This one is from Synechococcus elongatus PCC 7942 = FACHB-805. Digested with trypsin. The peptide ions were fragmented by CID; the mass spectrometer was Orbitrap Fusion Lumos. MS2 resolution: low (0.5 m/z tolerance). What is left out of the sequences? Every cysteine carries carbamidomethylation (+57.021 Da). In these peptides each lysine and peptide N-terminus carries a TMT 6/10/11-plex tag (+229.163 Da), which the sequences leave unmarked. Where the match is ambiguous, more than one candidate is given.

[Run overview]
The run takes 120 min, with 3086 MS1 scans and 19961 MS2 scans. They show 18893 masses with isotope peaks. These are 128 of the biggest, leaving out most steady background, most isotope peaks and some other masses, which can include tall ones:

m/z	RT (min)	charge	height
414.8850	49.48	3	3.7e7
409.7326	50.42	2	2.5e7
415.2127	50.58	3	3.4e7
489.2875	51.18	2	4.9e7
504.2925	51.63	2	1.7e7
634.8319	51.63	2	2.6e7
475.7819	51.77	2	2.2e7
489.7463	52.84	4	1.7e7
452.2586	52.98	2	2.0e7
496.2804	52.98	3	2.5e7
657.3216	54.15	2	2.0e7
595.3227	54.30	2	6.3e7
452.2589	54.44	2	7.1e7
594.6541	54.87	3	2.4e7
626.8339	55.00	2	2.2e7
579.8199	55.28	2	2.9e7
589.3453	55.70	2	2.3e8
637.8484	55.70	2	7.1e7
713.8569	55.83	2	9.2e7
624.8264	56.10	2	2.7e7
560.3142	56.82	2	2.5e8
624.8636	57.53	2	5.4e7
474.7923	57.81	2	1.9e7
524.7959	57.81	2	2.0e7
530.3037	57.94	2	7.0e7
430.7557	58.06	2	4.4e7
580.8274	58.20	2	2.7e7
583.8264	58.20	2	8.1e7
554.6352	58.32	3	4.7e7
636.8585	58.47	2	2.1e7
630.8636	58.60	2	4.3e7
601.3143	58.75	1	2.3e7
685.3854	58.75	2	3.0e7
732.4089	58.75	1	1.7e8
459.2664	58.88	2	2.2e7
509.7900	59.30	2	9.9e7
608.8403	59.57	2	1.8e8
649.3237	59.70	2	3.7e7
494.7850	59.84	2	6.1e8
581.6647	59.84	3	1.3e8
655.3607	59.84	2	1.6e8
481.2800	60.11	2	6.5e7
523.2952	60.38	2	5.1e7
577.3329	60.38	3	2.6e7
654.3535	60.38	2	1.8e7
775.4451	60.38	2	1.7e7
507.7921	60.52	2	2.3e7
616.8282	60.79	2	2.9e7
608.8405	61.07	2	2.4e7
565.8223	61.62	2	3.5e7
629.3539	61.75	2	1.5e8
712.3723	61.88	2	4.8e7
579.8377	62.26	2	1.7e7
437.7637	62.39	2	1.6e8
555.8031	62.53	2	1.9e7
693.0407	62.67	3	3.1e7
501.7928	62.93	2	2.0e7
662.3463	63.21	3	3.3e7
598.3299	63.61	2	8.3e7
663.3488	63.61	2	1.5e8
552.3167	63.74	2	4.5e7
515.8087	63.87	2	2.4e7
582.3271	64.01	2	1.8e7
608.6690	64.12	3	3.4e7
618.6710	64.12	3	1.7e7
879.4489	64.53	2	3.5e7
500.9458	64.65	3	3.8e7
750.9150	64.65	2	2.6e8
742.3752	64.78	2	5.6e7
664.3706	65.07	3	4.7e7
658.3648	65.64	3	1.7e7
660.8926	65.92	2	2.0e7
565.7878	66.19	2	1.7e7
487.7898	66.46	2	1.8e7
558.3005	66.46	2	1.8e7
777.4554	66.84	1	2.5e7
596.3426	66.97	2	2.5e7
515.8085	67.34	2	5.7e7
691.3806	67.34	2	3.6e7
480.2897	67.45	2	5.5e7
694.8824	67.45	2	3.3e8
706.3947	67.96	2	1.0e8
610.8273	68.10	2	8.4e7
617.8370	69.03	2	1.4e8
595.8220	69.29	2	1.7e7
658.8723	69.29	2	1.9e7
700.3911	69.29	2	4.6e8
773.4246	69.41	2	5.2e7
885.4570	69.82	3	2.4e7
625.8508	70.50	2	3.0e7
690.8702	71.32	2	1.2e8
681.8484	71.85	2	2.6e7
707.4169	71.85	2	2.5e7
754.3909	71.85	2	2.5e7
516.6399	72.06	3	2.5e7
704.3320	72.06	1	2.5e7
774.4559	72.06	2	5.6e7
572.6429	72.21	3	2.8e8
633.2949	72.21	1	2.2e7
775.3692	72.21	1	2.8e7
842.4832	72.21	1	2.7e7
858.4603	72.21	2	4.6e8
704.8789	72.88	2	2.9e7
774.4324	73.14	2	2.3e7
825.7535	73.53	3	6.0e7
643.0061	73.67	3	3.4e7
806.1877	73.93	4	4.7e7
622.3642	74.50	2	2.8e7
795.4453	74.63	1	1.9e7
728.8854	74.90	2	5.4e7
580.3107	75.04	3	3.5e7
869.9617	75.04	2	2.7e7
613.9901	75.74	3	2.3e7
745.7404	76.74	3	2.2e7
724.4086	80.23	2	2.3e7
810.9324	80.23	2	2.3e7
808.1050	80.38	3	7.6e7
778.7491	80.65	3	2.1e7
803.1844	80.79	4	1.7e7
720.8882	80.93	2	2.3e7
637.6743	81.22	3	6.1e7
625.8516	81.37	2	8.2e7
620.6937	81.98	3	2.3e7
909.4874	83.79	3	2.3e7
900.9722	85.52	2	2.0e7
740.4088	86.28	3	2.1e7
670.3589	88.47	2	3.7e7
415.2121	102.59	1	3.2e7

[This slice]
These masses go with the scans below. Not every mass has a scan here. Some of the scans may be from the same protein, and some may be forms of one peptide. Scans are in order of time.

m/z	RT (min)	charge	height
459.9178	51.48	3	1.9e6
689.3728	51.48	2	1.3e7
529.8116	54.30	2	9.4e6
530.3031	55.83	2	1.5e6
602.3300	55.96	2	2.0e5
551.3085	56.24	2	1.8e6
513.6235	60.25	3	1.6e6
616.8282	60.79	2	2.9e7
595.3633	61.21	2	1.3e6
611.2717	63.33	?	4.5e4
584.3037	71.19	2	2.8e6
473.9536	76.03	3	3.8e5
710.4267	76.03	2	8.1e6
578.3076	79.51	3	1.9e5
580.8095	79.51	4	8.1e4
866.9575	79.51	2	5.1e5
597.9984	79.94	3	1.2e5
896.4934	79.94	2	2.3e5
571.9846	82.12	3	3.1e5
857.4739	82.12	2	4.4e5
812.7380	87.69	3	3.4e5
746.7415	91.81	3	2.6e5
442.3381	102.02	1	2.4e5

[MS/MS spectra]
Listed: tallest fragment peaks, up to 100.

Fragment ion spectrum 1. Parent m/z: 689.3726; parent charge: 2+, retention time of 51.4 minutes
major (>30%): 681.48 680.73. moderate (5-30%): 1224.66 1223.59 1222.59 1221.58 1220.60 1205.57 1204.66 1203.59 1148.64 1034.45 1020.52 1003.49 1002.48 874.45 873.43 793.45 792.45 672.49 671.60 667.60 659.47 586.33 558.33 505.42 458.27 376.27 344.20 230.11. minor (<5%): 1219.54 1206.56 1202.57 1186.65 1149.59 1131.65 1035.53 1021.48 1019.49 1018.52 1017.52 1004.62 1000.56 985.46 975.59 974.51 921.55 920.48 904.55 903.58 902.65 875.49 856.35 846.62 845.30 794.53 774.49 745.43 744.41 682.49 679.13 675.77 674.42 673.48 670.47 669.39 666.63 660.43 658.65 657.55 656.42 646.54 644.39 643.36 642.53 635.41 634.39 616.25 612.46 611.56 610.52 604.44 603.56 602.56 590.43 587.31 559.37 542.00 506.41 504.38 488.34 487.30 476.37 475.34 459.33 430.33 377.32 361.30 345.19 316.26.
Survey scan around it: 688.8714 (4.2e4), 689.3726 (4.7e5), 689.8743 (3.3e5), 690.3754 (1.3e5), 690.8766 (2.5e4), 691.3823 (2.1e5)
Proposed peptides:
#1 NNQTGEEK 99%
Ion assignments: y1 +K = 376.27, y2 +E = 505.42, y3 +E = 634.39, y5 +TG = 792.45, y6 +Q = 920.48, y7 +N = 1034.45, b1 +N = 344.20, b2 +N = 458.27, b3 +Q = 586.33, b5 +TG = 744.41, b6 +E = 873.43, b7 +E = 1002.48, y2-H2O = 487.30, y7-NH3 = 1017.52, a1 = 316.26, a2 = 430.33, a3 = 558.33, precursor-H2O++ = 680.73, y1 M+1 = 377.32, y2 M+1 = 506.41, b3 M+1 = 587.31, y3 M+1 = 635.41, b5 M+1 = 745.43, y5 M+1 = 793.45, b6 M+1 = 874.45, y6 M+1 = 921.55, b7 M+1 = 1003.49, y7-NH3 M+1 = 1018.52, y7 M+1 = 1035.53

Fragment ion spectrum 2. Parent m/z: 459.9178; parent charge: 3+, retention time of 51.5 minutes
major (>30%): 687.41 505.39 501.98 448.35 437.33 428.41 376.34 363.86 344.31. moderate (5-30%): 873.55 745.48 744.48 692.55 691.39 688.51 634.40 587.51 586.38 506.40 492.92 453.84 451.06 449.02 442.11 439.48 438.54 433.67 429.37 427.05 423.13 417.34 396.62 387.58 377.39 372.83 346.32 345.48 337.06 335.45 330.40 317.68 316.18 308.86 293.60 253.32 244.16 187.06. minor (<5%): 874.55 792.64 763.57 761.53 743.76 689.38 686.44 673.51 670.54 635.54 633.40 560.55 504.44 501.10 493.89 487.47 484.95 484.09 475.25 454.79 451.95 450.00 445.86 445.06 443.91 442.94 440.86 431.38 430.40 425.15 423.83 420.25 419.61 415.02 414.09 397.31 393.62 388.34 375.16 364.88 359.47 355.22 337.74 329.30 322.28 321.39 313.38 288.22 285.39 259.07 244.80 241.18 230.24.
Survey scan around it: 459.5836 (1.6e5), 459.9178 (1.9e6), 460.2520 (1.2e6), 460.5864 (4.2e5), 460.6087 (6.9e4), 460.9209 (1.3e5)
The same neutral mass as scan 1, at another charge and at about the same time. Recurring here: scan 1's b3, b5, b6, y1, y2 and y3.
Proposed peptides:
#1 NNQTGEEK 99%
Ion assignments: y1 +K = 376.34, y2 +E = 505.39, y3 +E = 634.40, y3++ = 317.68, y4 +G = 691.39, y4++ = 346.32, y5++ +T = 396.62, b3 +NNQ = 586.38, b4 +T = 687.41, b5 +G = 744.48, b5++ = 372.83, b6 +E = 873.55, b6++ = 437.33, b7++ +E = 501.98, b5-H2O++ = 363.86, b6-H2O++ = 428.41, b7-H2O++ = 492.92, b1 or b4++ = 344.31, y1 M+1 = 377.39, y2 M+1 = 506.40, b3 M+1 = 587.51, y3 M+1 = 635.54, b4 M+1 = 688.51, y4 M+1 = 692.55, b6 M+1 = 874.55

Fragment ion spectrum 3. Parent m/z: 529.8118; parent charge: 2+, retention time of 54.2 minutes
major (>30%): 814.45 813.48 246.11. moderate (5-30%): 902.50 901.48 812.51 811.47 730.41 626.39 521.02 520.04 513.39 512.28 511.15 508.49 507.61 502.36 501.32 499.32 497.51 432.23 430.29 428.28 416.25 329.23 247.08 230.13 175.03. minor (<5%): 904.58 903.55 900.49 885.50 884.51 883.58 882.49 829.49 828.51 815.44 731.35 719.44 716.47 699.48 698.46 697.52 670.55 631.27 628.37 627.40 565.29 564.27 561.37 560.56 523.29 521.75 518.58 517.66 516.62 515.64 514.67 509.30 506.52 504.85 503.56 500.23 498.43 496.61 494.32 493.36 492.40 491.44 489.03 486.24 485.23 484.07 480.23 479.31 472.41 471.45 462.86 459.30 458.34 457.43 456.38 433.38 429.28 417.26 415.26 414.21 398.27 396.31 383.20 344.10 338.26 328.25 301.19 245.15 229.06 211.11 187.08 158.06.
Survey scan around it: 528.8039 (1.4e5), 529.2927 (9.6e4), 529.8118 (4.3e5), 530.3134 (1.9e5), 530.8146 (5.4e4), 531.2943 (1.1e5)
Proposed peptides:
#1 VVAQADAR 99%
Ion assignments: y1 +R = 175.03, y2 +A = 246.11, y4 +AD = 432.23, y6 +AQ = 631.27, y7 +V = 730.41, b1 +V = 329.23, b2 +V = 428.28, b3 +A = 499.32, b4 +Q = 627.40, b5 +A = 698.46, b6 +D = 813.48, b7 +A = 884.51, y4-NH3 = 415.26, a1 = 301.19, precursor-H2O++ = 521.02, y4 M+1 = 433.38, b4 M+1 = 628.37, b5 M+1 = 699.48, y7 M+1 = 731.35, b6 M+1 = 814.45, b7 M+1 = 885.50

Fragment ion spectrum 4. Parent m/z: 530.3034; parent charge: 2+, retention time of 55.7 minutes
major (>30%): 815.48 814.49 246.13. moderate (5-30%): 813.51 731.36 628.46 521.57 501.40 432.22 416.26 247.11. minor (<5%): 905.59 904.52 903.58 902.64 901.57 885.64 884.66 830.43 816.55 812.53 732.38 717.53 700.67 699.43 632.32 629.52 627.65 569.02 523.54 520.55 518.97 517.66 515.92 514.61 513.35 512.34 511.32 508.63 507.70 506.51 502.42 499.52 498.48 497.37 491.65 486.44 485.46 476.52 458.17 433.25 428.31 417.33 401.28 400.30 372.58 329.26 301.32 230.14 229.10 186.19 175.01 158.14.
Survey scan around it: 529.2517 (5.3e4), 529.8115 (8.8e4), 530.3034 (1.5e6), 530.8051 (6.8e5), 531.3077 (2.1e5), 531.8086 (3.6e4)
Relative to scan 3, the neutral mass is about 0.98 Da heavier. Recurring here: scan 3's b1, b2, y1, y2 and y4.
Proposed peptides:
#1 VVAQ[Deamidated]ADAR 98%
Ion assignments: y1 +R = 175.01, y2 +A = 246.13, y4 +AD = 432.22, y7 +VAQ[Deamidated] = 731.36, b1 +V = 329.26, b2 +V = 428.31, b4 +AQ[Deamidated] = 628.46, b5 +A = 699.43, b6 +D = 814.49, y2-NH3 = 229.10, precursor-H2O++ = 521.57, y4 M+1 = 433.25, b4 M+1 = 629.52, y7 M+1 = 732.38, b6 M+1 = 815.48

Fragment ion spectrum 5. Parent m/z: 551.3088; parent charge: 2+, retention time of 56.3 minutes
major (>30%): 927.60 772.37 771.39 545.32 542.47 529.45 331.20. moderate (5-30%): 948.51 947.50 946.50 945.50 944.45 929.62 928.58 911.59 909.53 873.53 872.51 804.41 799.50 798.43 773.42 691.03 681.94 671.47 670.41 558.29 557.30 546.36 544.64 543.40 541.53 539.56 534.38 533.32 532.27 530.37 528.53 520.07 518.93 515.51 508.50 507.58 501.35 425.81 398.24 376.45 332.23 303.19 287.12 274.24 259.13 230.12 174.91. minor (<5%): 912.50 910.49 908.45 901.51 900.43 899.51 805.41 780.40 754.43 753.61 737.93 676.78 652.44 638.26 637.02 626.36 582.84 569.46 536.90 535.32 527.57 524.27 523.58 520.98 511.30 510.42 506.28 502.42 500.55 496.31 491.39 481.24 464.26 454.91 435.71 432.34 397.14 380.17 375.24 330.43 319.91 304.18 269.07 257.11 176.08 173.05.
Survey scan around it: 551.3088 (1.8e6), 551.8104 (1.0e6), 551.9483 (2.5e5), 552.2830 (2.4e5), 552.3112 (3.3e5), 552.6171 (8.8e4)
Proposed peptides:
#1 TPELQER 98%
Ion assignments: y2 +ER = 304.18, y3 +Q = 432.34, y4 +L = 545.32, y6 +PE = 771.39, b1 +T = 331.20, b3 +PE = 557.30, b4 +L = 670.41, b5 +Q = 798.43, b6 +E = 927.60, y2-NH3 = 287.12, b4-H2O = 652.44, b5-H2O = 780.40, b6-H2O = 909.53, a1 = 303.19, a3 = 529.45, precursor-H2O++ = 542.47, y4 M+1 = 546.36, b3 M+1 = 558.29, b4 M+1 = 671.47, y6 M+1 = 772.37, b5 M+1 = 799.50, b6 M+1 = 928.58

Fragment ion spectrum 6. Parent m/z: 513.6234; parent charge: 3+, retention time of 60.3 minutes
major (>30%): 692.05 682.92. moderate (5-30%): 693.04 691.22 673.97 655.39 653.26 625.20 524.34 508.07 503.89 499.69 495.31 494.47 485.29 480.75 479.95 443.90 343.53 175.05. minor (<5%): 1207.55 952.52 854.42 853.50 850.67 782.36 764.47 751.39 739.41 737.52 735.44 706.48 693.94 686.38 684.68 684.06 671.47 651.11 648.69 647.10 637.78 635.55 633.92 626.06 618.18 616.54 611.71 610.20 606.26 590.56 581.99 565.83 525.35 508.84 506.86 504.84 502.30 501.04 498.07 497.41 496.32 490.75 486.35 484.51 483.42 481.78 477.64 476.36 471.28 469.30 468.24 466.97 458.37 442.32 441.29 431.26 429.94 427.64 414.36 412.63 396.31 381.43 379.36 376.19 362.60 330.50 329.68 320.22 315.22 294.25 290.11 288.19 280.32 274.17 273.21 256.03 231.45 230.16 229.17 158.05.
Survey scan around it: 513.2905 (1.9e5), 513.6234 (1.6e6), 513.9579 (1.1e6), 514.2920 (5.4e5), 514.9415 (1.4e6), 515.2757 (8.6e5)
Proposed peptides:
#1 KVAEEFSDR 99%
Ion assignments: y1 +R = 175.05, y4 +FSD = 524.34, y5 +E = 653.26, y6 +E = 782.36, y7 +A = 853.50, y8 +V = 952.52, b1++ +K = 294.25, b3++ +VA = 379.36, b4++ +E = 443.90, b6++ +EF = 581.99, b8++ +SD = 682.92, y2-NH3 = 273.21, b8-H2O++ = 673.97, y4 M+1 = 525.35, y7 M+1 = 854.42

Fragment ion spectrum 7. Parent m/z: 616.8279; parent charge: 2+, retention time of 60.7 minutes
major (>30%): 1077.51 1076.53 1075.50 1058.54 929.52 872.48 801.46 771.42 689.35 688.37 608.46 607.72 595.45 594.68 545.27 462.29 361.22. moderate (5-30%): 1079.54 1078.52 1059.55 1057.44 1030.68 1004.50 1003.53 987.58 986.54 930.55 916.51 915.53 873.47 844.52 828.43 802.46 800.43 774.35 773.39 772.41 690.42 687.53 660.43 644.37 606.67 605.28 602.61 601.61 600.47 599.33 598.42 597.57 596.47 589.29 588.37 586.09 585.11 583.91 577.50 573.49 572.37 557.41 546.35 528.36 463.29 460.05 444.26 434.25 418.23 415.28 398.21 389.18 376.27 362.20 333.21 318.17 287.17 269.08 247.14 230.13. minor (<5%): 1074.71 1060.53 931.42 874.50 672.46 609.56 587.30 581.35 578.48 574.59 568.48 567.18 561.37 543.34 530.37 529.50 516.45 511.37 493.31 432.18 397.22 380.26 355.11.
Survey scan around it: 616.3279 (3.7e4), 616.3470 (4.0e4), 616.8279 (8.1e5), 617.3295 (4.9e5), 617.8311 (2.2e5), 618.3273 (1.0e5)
Against scan 5, the neutral mass is about 131.04 Da heavier. Recurring here: scan 5's y3, y4 and y6. Shifted by that mass: that scan's b1 to 462.29 (b2 here), b3 to 688.37 (b4 here), b4 to 801.46 (b5 here), b5 to 929.52 (b6 here), b6 to 1058.54 (b7 here).
Proposed peptides:
#1 MTPELQER 99%
Ion assignments: y3 +QER = 432.18, y4 +L = 545.27, y6 +PE = 771.42, y7 +T = 872.48, b1 +M = 361.22, b2 +T = 462.29, b4 +PE = 688.37, b5 +L = 801.46, b6 +Q = 929.52, b7 +E = 1058.54, y2-NH3 = 287.17, y3-NH3 = 415.28, y4-NH3 = 528.36, b2-H2O = 444.26, a1 = 333.21, a2 = 434.25, precursor-H2O++ = 607.72, b1 M+1 = 362.20, b2 M+1 = 463.29, y4 M+1 = 546.35, b4 M+1 = 689.35, y6 M+1 = 772.41, b5 M+1 = 802.46, y7 M+1 = 873.47, b6 M+1 = 930.55, b7 M+1 = 1059.55

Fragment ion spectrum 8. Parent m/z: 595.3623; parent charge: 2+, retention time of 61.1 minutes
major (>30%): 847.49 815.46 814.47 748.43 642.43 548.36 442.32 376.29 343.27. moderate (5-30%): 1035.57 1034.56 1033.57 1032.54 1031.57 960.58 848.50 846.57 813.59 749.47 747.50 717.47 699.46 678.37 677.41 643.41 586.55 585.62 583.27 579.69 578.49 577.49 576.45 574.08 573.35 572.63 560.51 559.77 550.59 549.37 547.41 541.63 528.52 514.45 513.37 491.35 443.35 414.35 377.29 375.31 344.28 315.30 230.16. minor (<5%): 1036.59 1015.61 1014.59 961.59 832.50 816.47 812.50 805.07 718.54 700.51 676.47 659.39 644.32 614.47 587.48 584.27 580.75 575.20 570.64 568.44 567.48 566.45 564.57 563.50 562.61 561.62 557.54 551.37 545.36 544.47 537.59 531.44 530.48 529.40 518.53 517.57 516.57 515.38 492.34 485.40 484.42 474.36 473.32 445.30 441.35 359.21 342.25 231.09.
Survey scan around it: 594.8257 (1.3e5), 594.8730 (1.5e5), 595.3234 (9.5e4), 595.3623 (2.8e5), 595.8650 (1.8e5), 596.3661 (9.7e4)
Proposed peptides:
#1 LVAEGN[Deamidated]K 99%
Ion assignments: y1 +K = 376.29, y2 +N[Deamidated] = 491.35, y3 +G = 548.36, y4 +E = 677.41, y5 +A = 748.43, y6 +V = 847.49, b1 +L = 343.27, b2 +V = 442.32, b3 +A = 513.37, b4 +E = 642.43, b5 +G = 699.46, b6 +N[Deamidated] = 814.47, y2-H2O = 473.32, y4-H2O = 659.39, a1 = 315.30, a2 = 414.35, a4 = 614.47, precursor-H2O++ = 586.55, y1 M+1 = 377.29, b2 M+1 = 443.35, y2 M+1 = 492.34, b3 M+1 = 514.45, y3 M+1 = 549.37, b4 M+1 = 643.41, y4 M+1 = 678.37, b5 M+1 = 700.51, y5 M+1 = 749.47, b6 M+1 = 815.46, y6 M+1 = 848.50

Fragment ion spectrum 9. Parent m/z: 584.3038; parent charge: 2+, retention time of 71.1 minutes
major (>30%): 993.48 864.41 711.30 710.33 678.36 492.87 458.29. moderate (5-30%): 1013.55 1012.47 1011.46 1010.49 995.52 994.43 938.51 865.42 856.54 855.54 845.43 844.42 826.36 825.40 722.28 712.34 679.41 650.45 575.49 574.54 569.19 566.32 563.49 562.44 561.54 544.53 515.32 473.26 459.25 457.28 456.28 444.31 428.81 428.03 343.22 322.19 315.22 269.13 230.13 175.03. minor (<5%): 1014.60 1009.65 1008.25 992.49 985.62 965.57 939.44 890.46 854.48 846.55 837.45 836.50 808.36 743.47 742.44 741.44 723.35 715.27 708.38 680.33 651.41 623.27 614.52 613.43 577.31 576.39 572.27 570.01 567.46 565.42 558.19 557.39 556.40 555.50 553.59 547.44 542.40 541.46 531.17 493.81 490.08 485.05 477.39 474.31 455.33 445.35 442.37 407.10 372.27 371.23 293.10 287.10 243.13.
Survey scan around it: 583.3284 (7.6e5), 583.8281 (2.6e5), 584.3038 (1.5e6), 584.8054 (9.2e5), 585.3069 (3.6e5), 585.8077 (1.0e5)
Proposed peptides:
#1 LDGYWER 99%
Ion assignments: y1 +R = 175.03, y5 = 710.33, y6 +D = 825.40, b1 +L = 343.22, b2 +D = 458.29, b3 +G = 515.32, b4 +Y = 678.36, b5 +W = 864.41, b6 +E = 993.48, y2-NH3 = 287.10, y3-NH3 = 473.26, y6-NH3 = 808.36, a1 = 315.22, precursor-H2O++ = 575.49, b2 M+1 = 459.25, b4 M+1 = 679.41, y5 M+1 = 711.30, y6 M+1 = 826.36, b5 M+1 = 865.42, b6 M+1 = 994.43

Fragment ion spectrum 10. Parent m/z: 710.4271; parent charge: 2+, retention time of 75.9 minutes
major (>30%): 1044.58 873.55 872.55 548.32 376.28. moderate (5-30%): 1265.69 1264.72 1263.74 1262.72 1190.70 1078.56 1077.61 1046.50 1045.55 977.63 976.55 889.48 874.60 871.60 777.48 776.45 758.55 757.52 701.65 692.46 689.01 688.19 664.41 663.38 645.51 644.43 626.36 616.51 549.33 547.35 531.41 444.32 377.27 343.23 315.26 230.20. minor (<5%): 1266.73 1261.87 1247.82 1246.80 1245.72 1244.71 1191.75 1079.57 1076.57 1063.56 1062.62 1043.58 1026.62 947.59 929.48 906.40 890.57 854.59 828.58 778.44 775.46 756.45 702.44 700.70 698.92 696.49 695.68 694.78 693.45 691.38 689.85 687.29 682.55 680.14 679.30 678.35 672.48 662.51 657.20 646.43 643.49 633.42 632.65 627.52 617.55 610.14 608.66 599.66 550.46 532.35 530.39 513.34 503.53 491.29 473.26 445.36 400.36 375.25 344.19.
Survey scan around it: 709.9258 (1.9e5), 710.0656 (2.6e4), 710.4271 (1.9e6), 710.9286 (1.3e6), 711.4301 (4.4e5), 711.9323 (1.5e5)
Proposed peptides:
#1 LTSIIN[Deamidated]GDK 99%
Ion assignments: y1 +K = 376.28, y2 +D = 491.29, y3 +G = 548.32, y4 +N[Deamidated] = 663.38, y5 +I = 776.45, y6 +I = 889.48, y7 +S = 976.55, y8 +T = 1077.61, b1 +L = 343.23, b2 +T = 444.32, b3 +S = 531.41, b4 +I = 644.43, b5 +I = 757.52, b6 +N[Deamidated] = 872.55, b7 +G = 929.48, b8 +D = 1044.58, y6-H2O = 871.60, b3-H2O = 513.34, b4-H2O = 626.36, b6-H2O = 854.59, a1 = 315.26, a4 = 616.51, precursor-H2O++ = 701.65, y1 M+1 = 377.27, b3 M+1 = 532.35, y3 M+1 = 549.33, b4-H2O M+1 = 627.52, b4 M+1 = 645.51, y4 M+1 = 664.41, y5 M+1 = 777.48, b6 M+1 = 873.55, y6 M+1 = 890.57, y7 M+1 = 977.63, b8 M+1 = 1045.55, y8 M+1 = 1078.56

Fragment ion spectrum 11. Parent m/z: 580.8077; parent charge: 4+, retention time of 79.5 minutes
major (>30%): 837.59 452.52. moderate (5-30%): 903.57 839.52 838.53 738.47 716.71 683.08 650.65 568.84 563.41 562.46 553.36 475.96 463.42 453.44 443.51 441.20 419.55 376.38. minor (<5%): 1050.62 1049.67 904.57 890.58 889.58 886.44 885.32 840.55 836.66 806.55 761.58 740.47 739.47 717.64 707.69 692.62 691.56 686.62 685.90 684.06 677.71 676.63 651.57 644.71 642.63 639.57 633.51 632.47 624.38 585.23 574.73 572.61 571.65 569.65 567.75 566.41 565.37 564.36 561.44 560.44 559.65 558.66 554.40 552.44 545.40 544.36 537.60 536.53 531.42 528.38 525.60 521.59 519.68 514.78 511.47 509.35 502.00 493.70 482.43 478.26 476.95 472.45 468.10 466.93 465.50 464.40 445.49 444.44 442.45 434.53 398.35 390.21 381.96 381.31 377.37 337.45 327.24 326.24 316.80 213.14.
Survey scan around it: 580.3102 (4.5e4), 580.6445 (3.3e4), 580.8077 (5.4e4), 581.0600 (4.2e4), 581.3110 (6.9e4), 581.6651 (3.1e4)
Proposed peptides:
#1 ALFAEQPSLIAPGGN[Deamidated]AYTNR 75%
Ion assignments: y3 +TNR = 390.21, y4 +Y = 553.36, y9++ = 475.96, y11++ +IA = 567.75, y14++ +PSL = 716.71, b4 = 632.47, b6 +EQ = 889.58, b11++ = 685.90, y4 M+1 = 554.40, b4 M+1 = 633.51, b6 M+1 = 890.58

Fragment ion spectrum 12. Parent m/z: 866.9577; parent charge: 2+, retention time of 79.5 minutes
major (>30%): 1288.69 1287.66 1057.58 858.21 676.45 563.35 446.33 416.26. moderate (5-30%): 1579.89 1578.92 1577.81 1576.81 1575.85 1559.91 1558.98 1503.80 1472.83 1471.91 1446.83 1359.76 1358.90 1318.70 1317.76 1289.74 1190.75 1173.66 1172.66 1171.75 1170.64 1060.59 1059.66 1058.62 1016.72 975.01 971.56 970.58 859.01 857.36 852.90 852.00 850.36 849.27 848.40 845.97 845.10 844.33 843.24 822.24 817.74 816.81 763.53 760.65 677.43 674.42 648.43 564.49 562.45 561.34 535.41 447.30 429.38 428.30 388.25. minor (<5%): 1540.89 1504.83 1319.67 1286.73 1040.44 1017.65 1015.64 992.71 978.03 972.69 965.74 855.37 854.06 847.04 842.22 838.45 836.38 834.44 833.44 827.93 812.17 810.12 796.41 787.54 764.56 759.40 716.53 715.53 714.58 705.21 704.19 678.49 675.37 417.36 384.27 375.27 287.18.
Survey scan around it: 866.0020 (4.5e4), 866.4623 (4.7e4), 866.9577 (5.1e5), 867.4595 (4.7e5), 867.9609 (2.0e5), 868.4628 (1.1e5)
Proposed peptides:
#1 GEFLSD[Dehydrated]AQLDALSR 85%
Ion assignments: y3 +LSR = 375.27, y4 +A = 446.33, y5 +D = 561.34, y6 +L = 674.42, y9 +D[Dehydrated]AQ = 970.58, y10 +S = 1057.58, y11 +L = 1170.64, y12 +F = 1317.76, y13 +E = 1446.83, b1 +G = 287.18, b2 +E = 416.26, b3 +F = 563.35, b4 +L = 676.45, b5 +S = 763.53, b8 +D[Dehydrated]AQ = 1059.66, b9 +L = 1172.66, b10 +D = 1287.66, b12 +AL = 1471.91, b13 +S = 1558.98, b13-H2O = 1540.89, a2 = 388.25, a3 = 535.41, a4 = 648.43, precursor-H2O++ = 858.21, b2 M+1 = 417.36, y4 M+1 = 447.30, b3 M+1 = 564.49, b4 M+1 = 677.43, b5 M+1 = 764.56, y9 M+1 = 971.56, y10 M+1 = 1058.62, b8 M+1 = 1060.59, y11 M+1 = 1171.75, b9 M+1 = 1173.66, b10 M+1 = 1288.69, y12 M+1 = 1318.70, b12 M+1 = 1472.83, b13 M+1 = 1559.91

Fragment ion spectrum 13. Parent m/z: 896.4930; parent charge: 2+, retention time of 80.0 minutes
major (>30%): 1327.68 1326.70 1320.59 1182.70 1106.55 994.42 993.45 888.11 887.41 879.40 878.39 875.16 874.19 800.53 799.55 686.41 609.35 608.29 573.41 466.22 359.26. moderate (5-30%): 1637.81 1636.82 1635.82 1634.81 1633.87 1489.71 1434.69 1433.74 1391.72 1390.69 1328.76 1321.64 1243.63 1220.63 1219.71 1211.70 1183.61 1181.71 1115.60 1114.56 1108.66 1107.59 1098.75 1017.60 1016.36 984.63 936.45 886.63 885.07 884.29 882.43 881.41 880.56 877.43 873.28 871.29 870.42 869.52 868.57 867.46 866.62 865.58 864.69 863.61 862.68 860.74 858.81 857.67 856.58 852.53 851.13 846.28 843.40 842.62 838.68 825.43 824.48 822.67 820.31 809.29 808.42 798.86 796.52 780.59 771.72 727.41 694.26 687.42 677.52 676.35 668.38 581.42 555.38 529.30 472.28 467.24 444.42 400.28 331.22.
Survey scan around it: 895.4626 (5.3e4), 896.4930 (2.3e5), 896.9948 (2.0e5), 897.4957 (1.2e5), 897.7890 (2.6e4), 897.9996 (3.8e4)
Proposed peptides:
#1 EITLLGQNIDAYGR 99%
Ion assignments: y4 = 466.22, y6 +ID = 694.26, y7 +N = 808.42, y8 +Q = 936.45, y9 +G = 993.45, y10 +L = 1106.55, y11 +L = 1219.71, y12 +T = 1320.59, y13 +I = 1433.74, b1 +E = 359.26, b2 +I = 472.28, b3 +T = 573.41, b4 +L = 686.41, b5 +L = 799.55, b6 +G = 856.58, b7 +Q = 984.63, b8 +N = 1098.75, b9 +I = 1211.70, b10 +D = 1326.70, y6-H2O = 676.35, b3-H2O = 555.38, b4-H2O = 668.38, a1 = 331.22, precursor-H2O++ = 887.41, y4 M+1 = 467.24, b4 M+1 = 687.42, b5 M+1 = 800.53, y7 M+1 = 809.29, b6 M+1 = 857.67, y9 M+1 = 994.42, y10 M+1 = 1107.59, y11 M+1 = 1220.63, y12 M+1 = 1321.64, b10 M+1 = 1327.68, y13 M+1 = 1434.69

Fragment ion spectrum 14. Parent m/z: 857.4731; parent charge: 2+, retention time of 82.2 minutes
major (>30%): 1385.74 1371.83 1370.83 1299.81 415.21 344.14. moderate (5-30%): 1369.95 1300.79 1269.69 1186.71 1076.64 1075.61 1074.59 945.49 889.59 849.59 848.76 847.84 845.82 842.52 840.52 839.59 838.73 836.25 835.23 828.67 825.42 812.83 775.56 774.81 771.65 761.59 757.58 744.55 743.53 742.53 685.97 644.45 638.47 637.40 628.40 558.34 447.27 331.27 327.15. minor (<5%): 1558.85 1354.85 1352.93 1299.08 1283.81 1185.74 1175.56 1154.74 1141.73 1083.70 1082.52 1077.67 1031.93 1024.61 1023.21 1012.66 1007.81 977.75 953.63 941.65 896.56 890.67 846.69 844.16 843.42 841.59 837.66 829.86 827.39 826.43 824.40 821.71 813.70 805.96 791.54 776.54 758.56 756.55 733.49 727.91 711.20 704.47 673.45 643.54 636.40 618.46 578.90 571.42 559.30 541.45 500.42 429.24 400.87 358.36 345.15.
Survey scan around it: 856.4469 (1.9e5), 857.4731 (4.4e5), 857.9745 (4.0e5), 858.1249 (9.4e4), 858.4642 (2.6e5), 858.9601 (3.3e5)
Proposed peptides:
#1 ALFAEQPSLIAPGGN 99%
Ion assignments: y4 = 344.14, y5 +A = 415.21, y9 = 825.42, y10 +Q = 953.63, y11 +E = 1082.52, b5 = 761.59, b6 +Q = 889.59, b9 +PSL = 1186.71, b10 +I = 1299.81, b11 +A = 1370.83, y4-NH3 = 327.15, b5-H2O = 743.53, a5 = 733.49, precursor-H2O++ = 848.76, b5-H2O M+1 = 744.55, y9 M+1 = 826.43, b6 M+1 = 890.67, b11 M+1 = 1371.83

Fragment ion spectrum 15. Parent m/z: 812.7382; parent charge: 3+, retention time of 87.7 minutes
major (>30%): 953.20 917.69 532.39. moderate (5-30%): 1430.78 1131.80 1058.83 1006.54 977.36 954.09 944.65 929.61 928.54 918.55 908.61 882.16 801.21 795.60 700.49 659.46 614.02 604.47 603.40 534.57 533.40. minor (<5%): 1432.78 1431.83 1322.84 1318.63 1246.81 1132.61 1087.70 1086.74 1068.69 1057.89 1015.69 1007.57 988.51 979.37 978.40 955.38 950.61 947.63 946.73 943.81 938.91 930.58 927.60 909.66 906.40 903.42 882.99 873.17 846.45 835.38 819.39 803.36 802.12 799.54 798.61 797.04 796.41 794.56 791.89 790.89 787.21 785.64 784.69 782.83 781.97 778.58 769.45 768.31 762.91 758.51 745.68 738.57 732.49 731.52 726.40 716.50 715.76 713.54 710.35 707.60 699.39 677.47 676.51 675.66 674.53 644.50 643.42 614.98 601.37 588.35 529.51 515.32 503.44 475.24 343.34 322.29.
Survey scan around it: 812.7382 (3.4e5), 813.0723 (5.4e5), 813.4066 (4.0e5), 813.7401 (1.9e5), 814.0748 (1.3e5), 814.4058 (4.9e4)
Proposed peptides:
#1 LWNN[Deamidated]GISACAICDGAAPIFR 85%
#2 LWN[Deamidated]NGISACAICDGAAPIFR 10%
Ion assignments for the leading candidate: y2 +FR = 322.29, y4 +PI = 532.39, y5 +A = 603.40, y6 +A = 674.53, y7 +G = 731.52, y8 +D = 846.45, y9 +C = 1006.54, b4 = 758.51, b6 +GI = 928.54, b7 +S = 1015.69, b8 +A = 1086.74, b10++ +CA = 659.46, b11 +I = 1430.78, b14++ +CDG = 882.16, b15++ +A = 917.69, b16++ +A = 953.20, y4 M+1 = 533.40, y5 M+1 = 604.47, y7 M+1 = 732.49, b6 M+1 = 929.61, y9 M+1 = 1007.57, b8 M+1 = 1087.70, b11 M+1 = 1431.83

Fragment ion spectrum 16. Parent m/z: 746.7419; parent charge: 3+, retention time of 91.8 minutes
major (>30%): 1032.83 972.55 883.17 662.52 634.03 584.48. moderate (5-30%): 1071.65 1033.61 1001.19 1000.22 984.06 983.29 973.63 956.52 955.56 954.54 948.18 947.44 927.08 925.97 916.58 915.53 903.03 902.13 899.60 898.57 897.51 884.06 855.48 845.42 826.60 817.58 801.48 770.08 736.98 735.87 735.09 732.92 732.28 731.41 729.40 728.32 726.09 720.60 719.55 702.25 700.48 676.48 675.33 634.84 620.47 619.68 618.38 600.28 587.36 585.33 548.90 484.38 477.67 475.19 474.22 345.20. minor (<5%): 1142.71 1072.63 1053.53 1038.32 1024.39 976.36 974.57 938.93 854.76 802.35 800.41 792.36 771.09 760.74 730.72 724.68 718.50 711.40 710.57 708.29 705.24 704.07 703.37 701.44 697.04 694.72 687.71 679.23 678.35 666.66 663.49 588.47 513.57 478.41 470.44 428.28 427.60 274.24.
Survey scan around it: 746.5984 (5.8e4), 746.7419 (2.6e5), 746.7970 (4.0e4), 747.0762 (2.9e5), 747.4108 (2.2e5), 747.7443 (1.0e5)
Proposed peptides:
#1 WHTEAIEAVGNTLLEAVR 99%
Ion assignments: y2 +VR = 274.24, y3 +A = 345.20, y4 +E = 474.22, y5 +L = 587.36, y6 +L = 700.48, y7 +T = 801.48, y8 +N = 915.53, y9 +G = 972.55, y10 +V = 1071.65, y11 +A = 1142.71, y14++ +AIE = 728.32, b6++ = 484.38, b7++ +E = 548.90, b8++ +A = 584.48, b9++ +V = 634.03, b10++ +G = 662.52, b12++ +NT = 770.08, b13++ +L = 826.60, b14++ +L = 883.17, b16++ +EA = 983.29, b17++ +V = 1032.83, y9-H2O = 954.54, y9-NH3 = 955.56, b13-H2O++ = 817.58, b11++ or y14-H2O++ = 719.55, y4 M+1 = 475.19, y5 M+1 = 588.47, y6 M+1 = 701.44, y7 M+1 = 802.35, y8 M+1 = 916.58, y9-NH3 M+1 = 956.52, y9 M+1 = 973.63, y10 M+1 = 1072.63

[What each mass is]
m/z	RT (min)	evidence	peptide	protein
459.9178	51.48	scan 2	NNQTGEEK	Thioredoxin reductase (Q31QL4)
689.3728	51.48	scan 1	NNQTGEEK	Thioredoxin reductase (Q31QL4)
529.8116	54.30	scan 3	VVAQADAR	cpcB1 (or a close relative)
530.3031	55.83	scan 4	VVAQ[Deamidated]ADAR	cpcB1 (or a close relative)
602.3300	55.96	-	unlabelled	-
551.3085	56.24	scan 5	TPELQER	Glutaredoxin (Q31P44)
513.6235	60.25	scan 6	KVAEEFSDR	Thioredoxin reductase (Q31QL4)
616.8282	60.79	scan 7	MTPELQER	Glutaredoxin (Q31P44)
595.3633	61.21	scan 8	LVAEGN[Deamidated]K	cpcB1 (or a close relative)
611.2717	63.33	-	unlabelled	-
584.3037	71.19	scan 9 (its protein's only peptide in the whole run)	LDGYWER	Inositol-1-monophosphatase (Q31K07) (rests on one peptide)
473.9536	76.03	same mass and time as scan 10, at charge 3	LTSIIN[Deamidated]GDK	Glutaredoxin (Q31P44)
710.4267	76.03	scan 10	LTSIIN[Deamidated]GDK	Glutaredoxin (Q31P44)
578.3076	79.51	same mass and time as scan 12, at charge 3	GEFLSD[Dehydrated]AQLDALSR	cpcB1 (or a close relative)
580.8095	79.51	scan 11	ALFAEQPSLIAPGGN[Deamidated]AYTNR (uncertain)	cpcB1, if the peptide is right
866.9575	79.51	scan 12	GEFLSD[Dehydrated]AQLDALSR	cpcB1 (or a close relative)
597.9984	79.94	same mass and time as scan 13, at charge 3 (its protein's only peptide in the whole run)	EITLLGQNIDAYGR	miaB (rests on one peptide)
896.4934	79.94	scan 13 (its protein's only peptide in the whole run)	EITLLGQNIDAYGR	miaB (rests on one peptide)
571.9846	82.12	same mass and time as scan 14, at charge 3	ALFAEQPSLIAPGGN	cpcB1 (or a close relative)
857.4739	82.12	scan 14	ALFAEQPSLIAPGGN	cpcB1 (or a close relative)
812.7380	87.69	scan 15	LWNN[Deamidated]GISACAICDGAAPIFR (site uncertain)	Thioredoxin reductase (Q31QL4)
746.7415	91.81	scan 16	WHTEAIEAVGNTLLEAVR	Thioredoxin reductase (Q31QL4)
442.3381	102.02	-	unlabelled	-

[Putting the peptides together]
- Scans 1, 2, 6, 15 and 16: 4 peptides of Thioredoxin reductase (Synpcc7942_0623, Q31QL4). These scans cover residues 130-149, 205-222, 225-232 and 391-399 of its 459 residues.
- Scans 3, 4, 8, 12 and 14: 4 peptides of C-phycocyanin beta subunit (cpcB1, P06539). These scans cover residues 9-37 and 59-73 of its 173 residues. Each could also come from a close relative. Scan 11 may belong here too.
- Scans 5, 7 and 10: 3 peptides of Glutaredoxin (Synpcc7942_1145, Q31P44). These scans cover residues 2-18 of its 108 residues.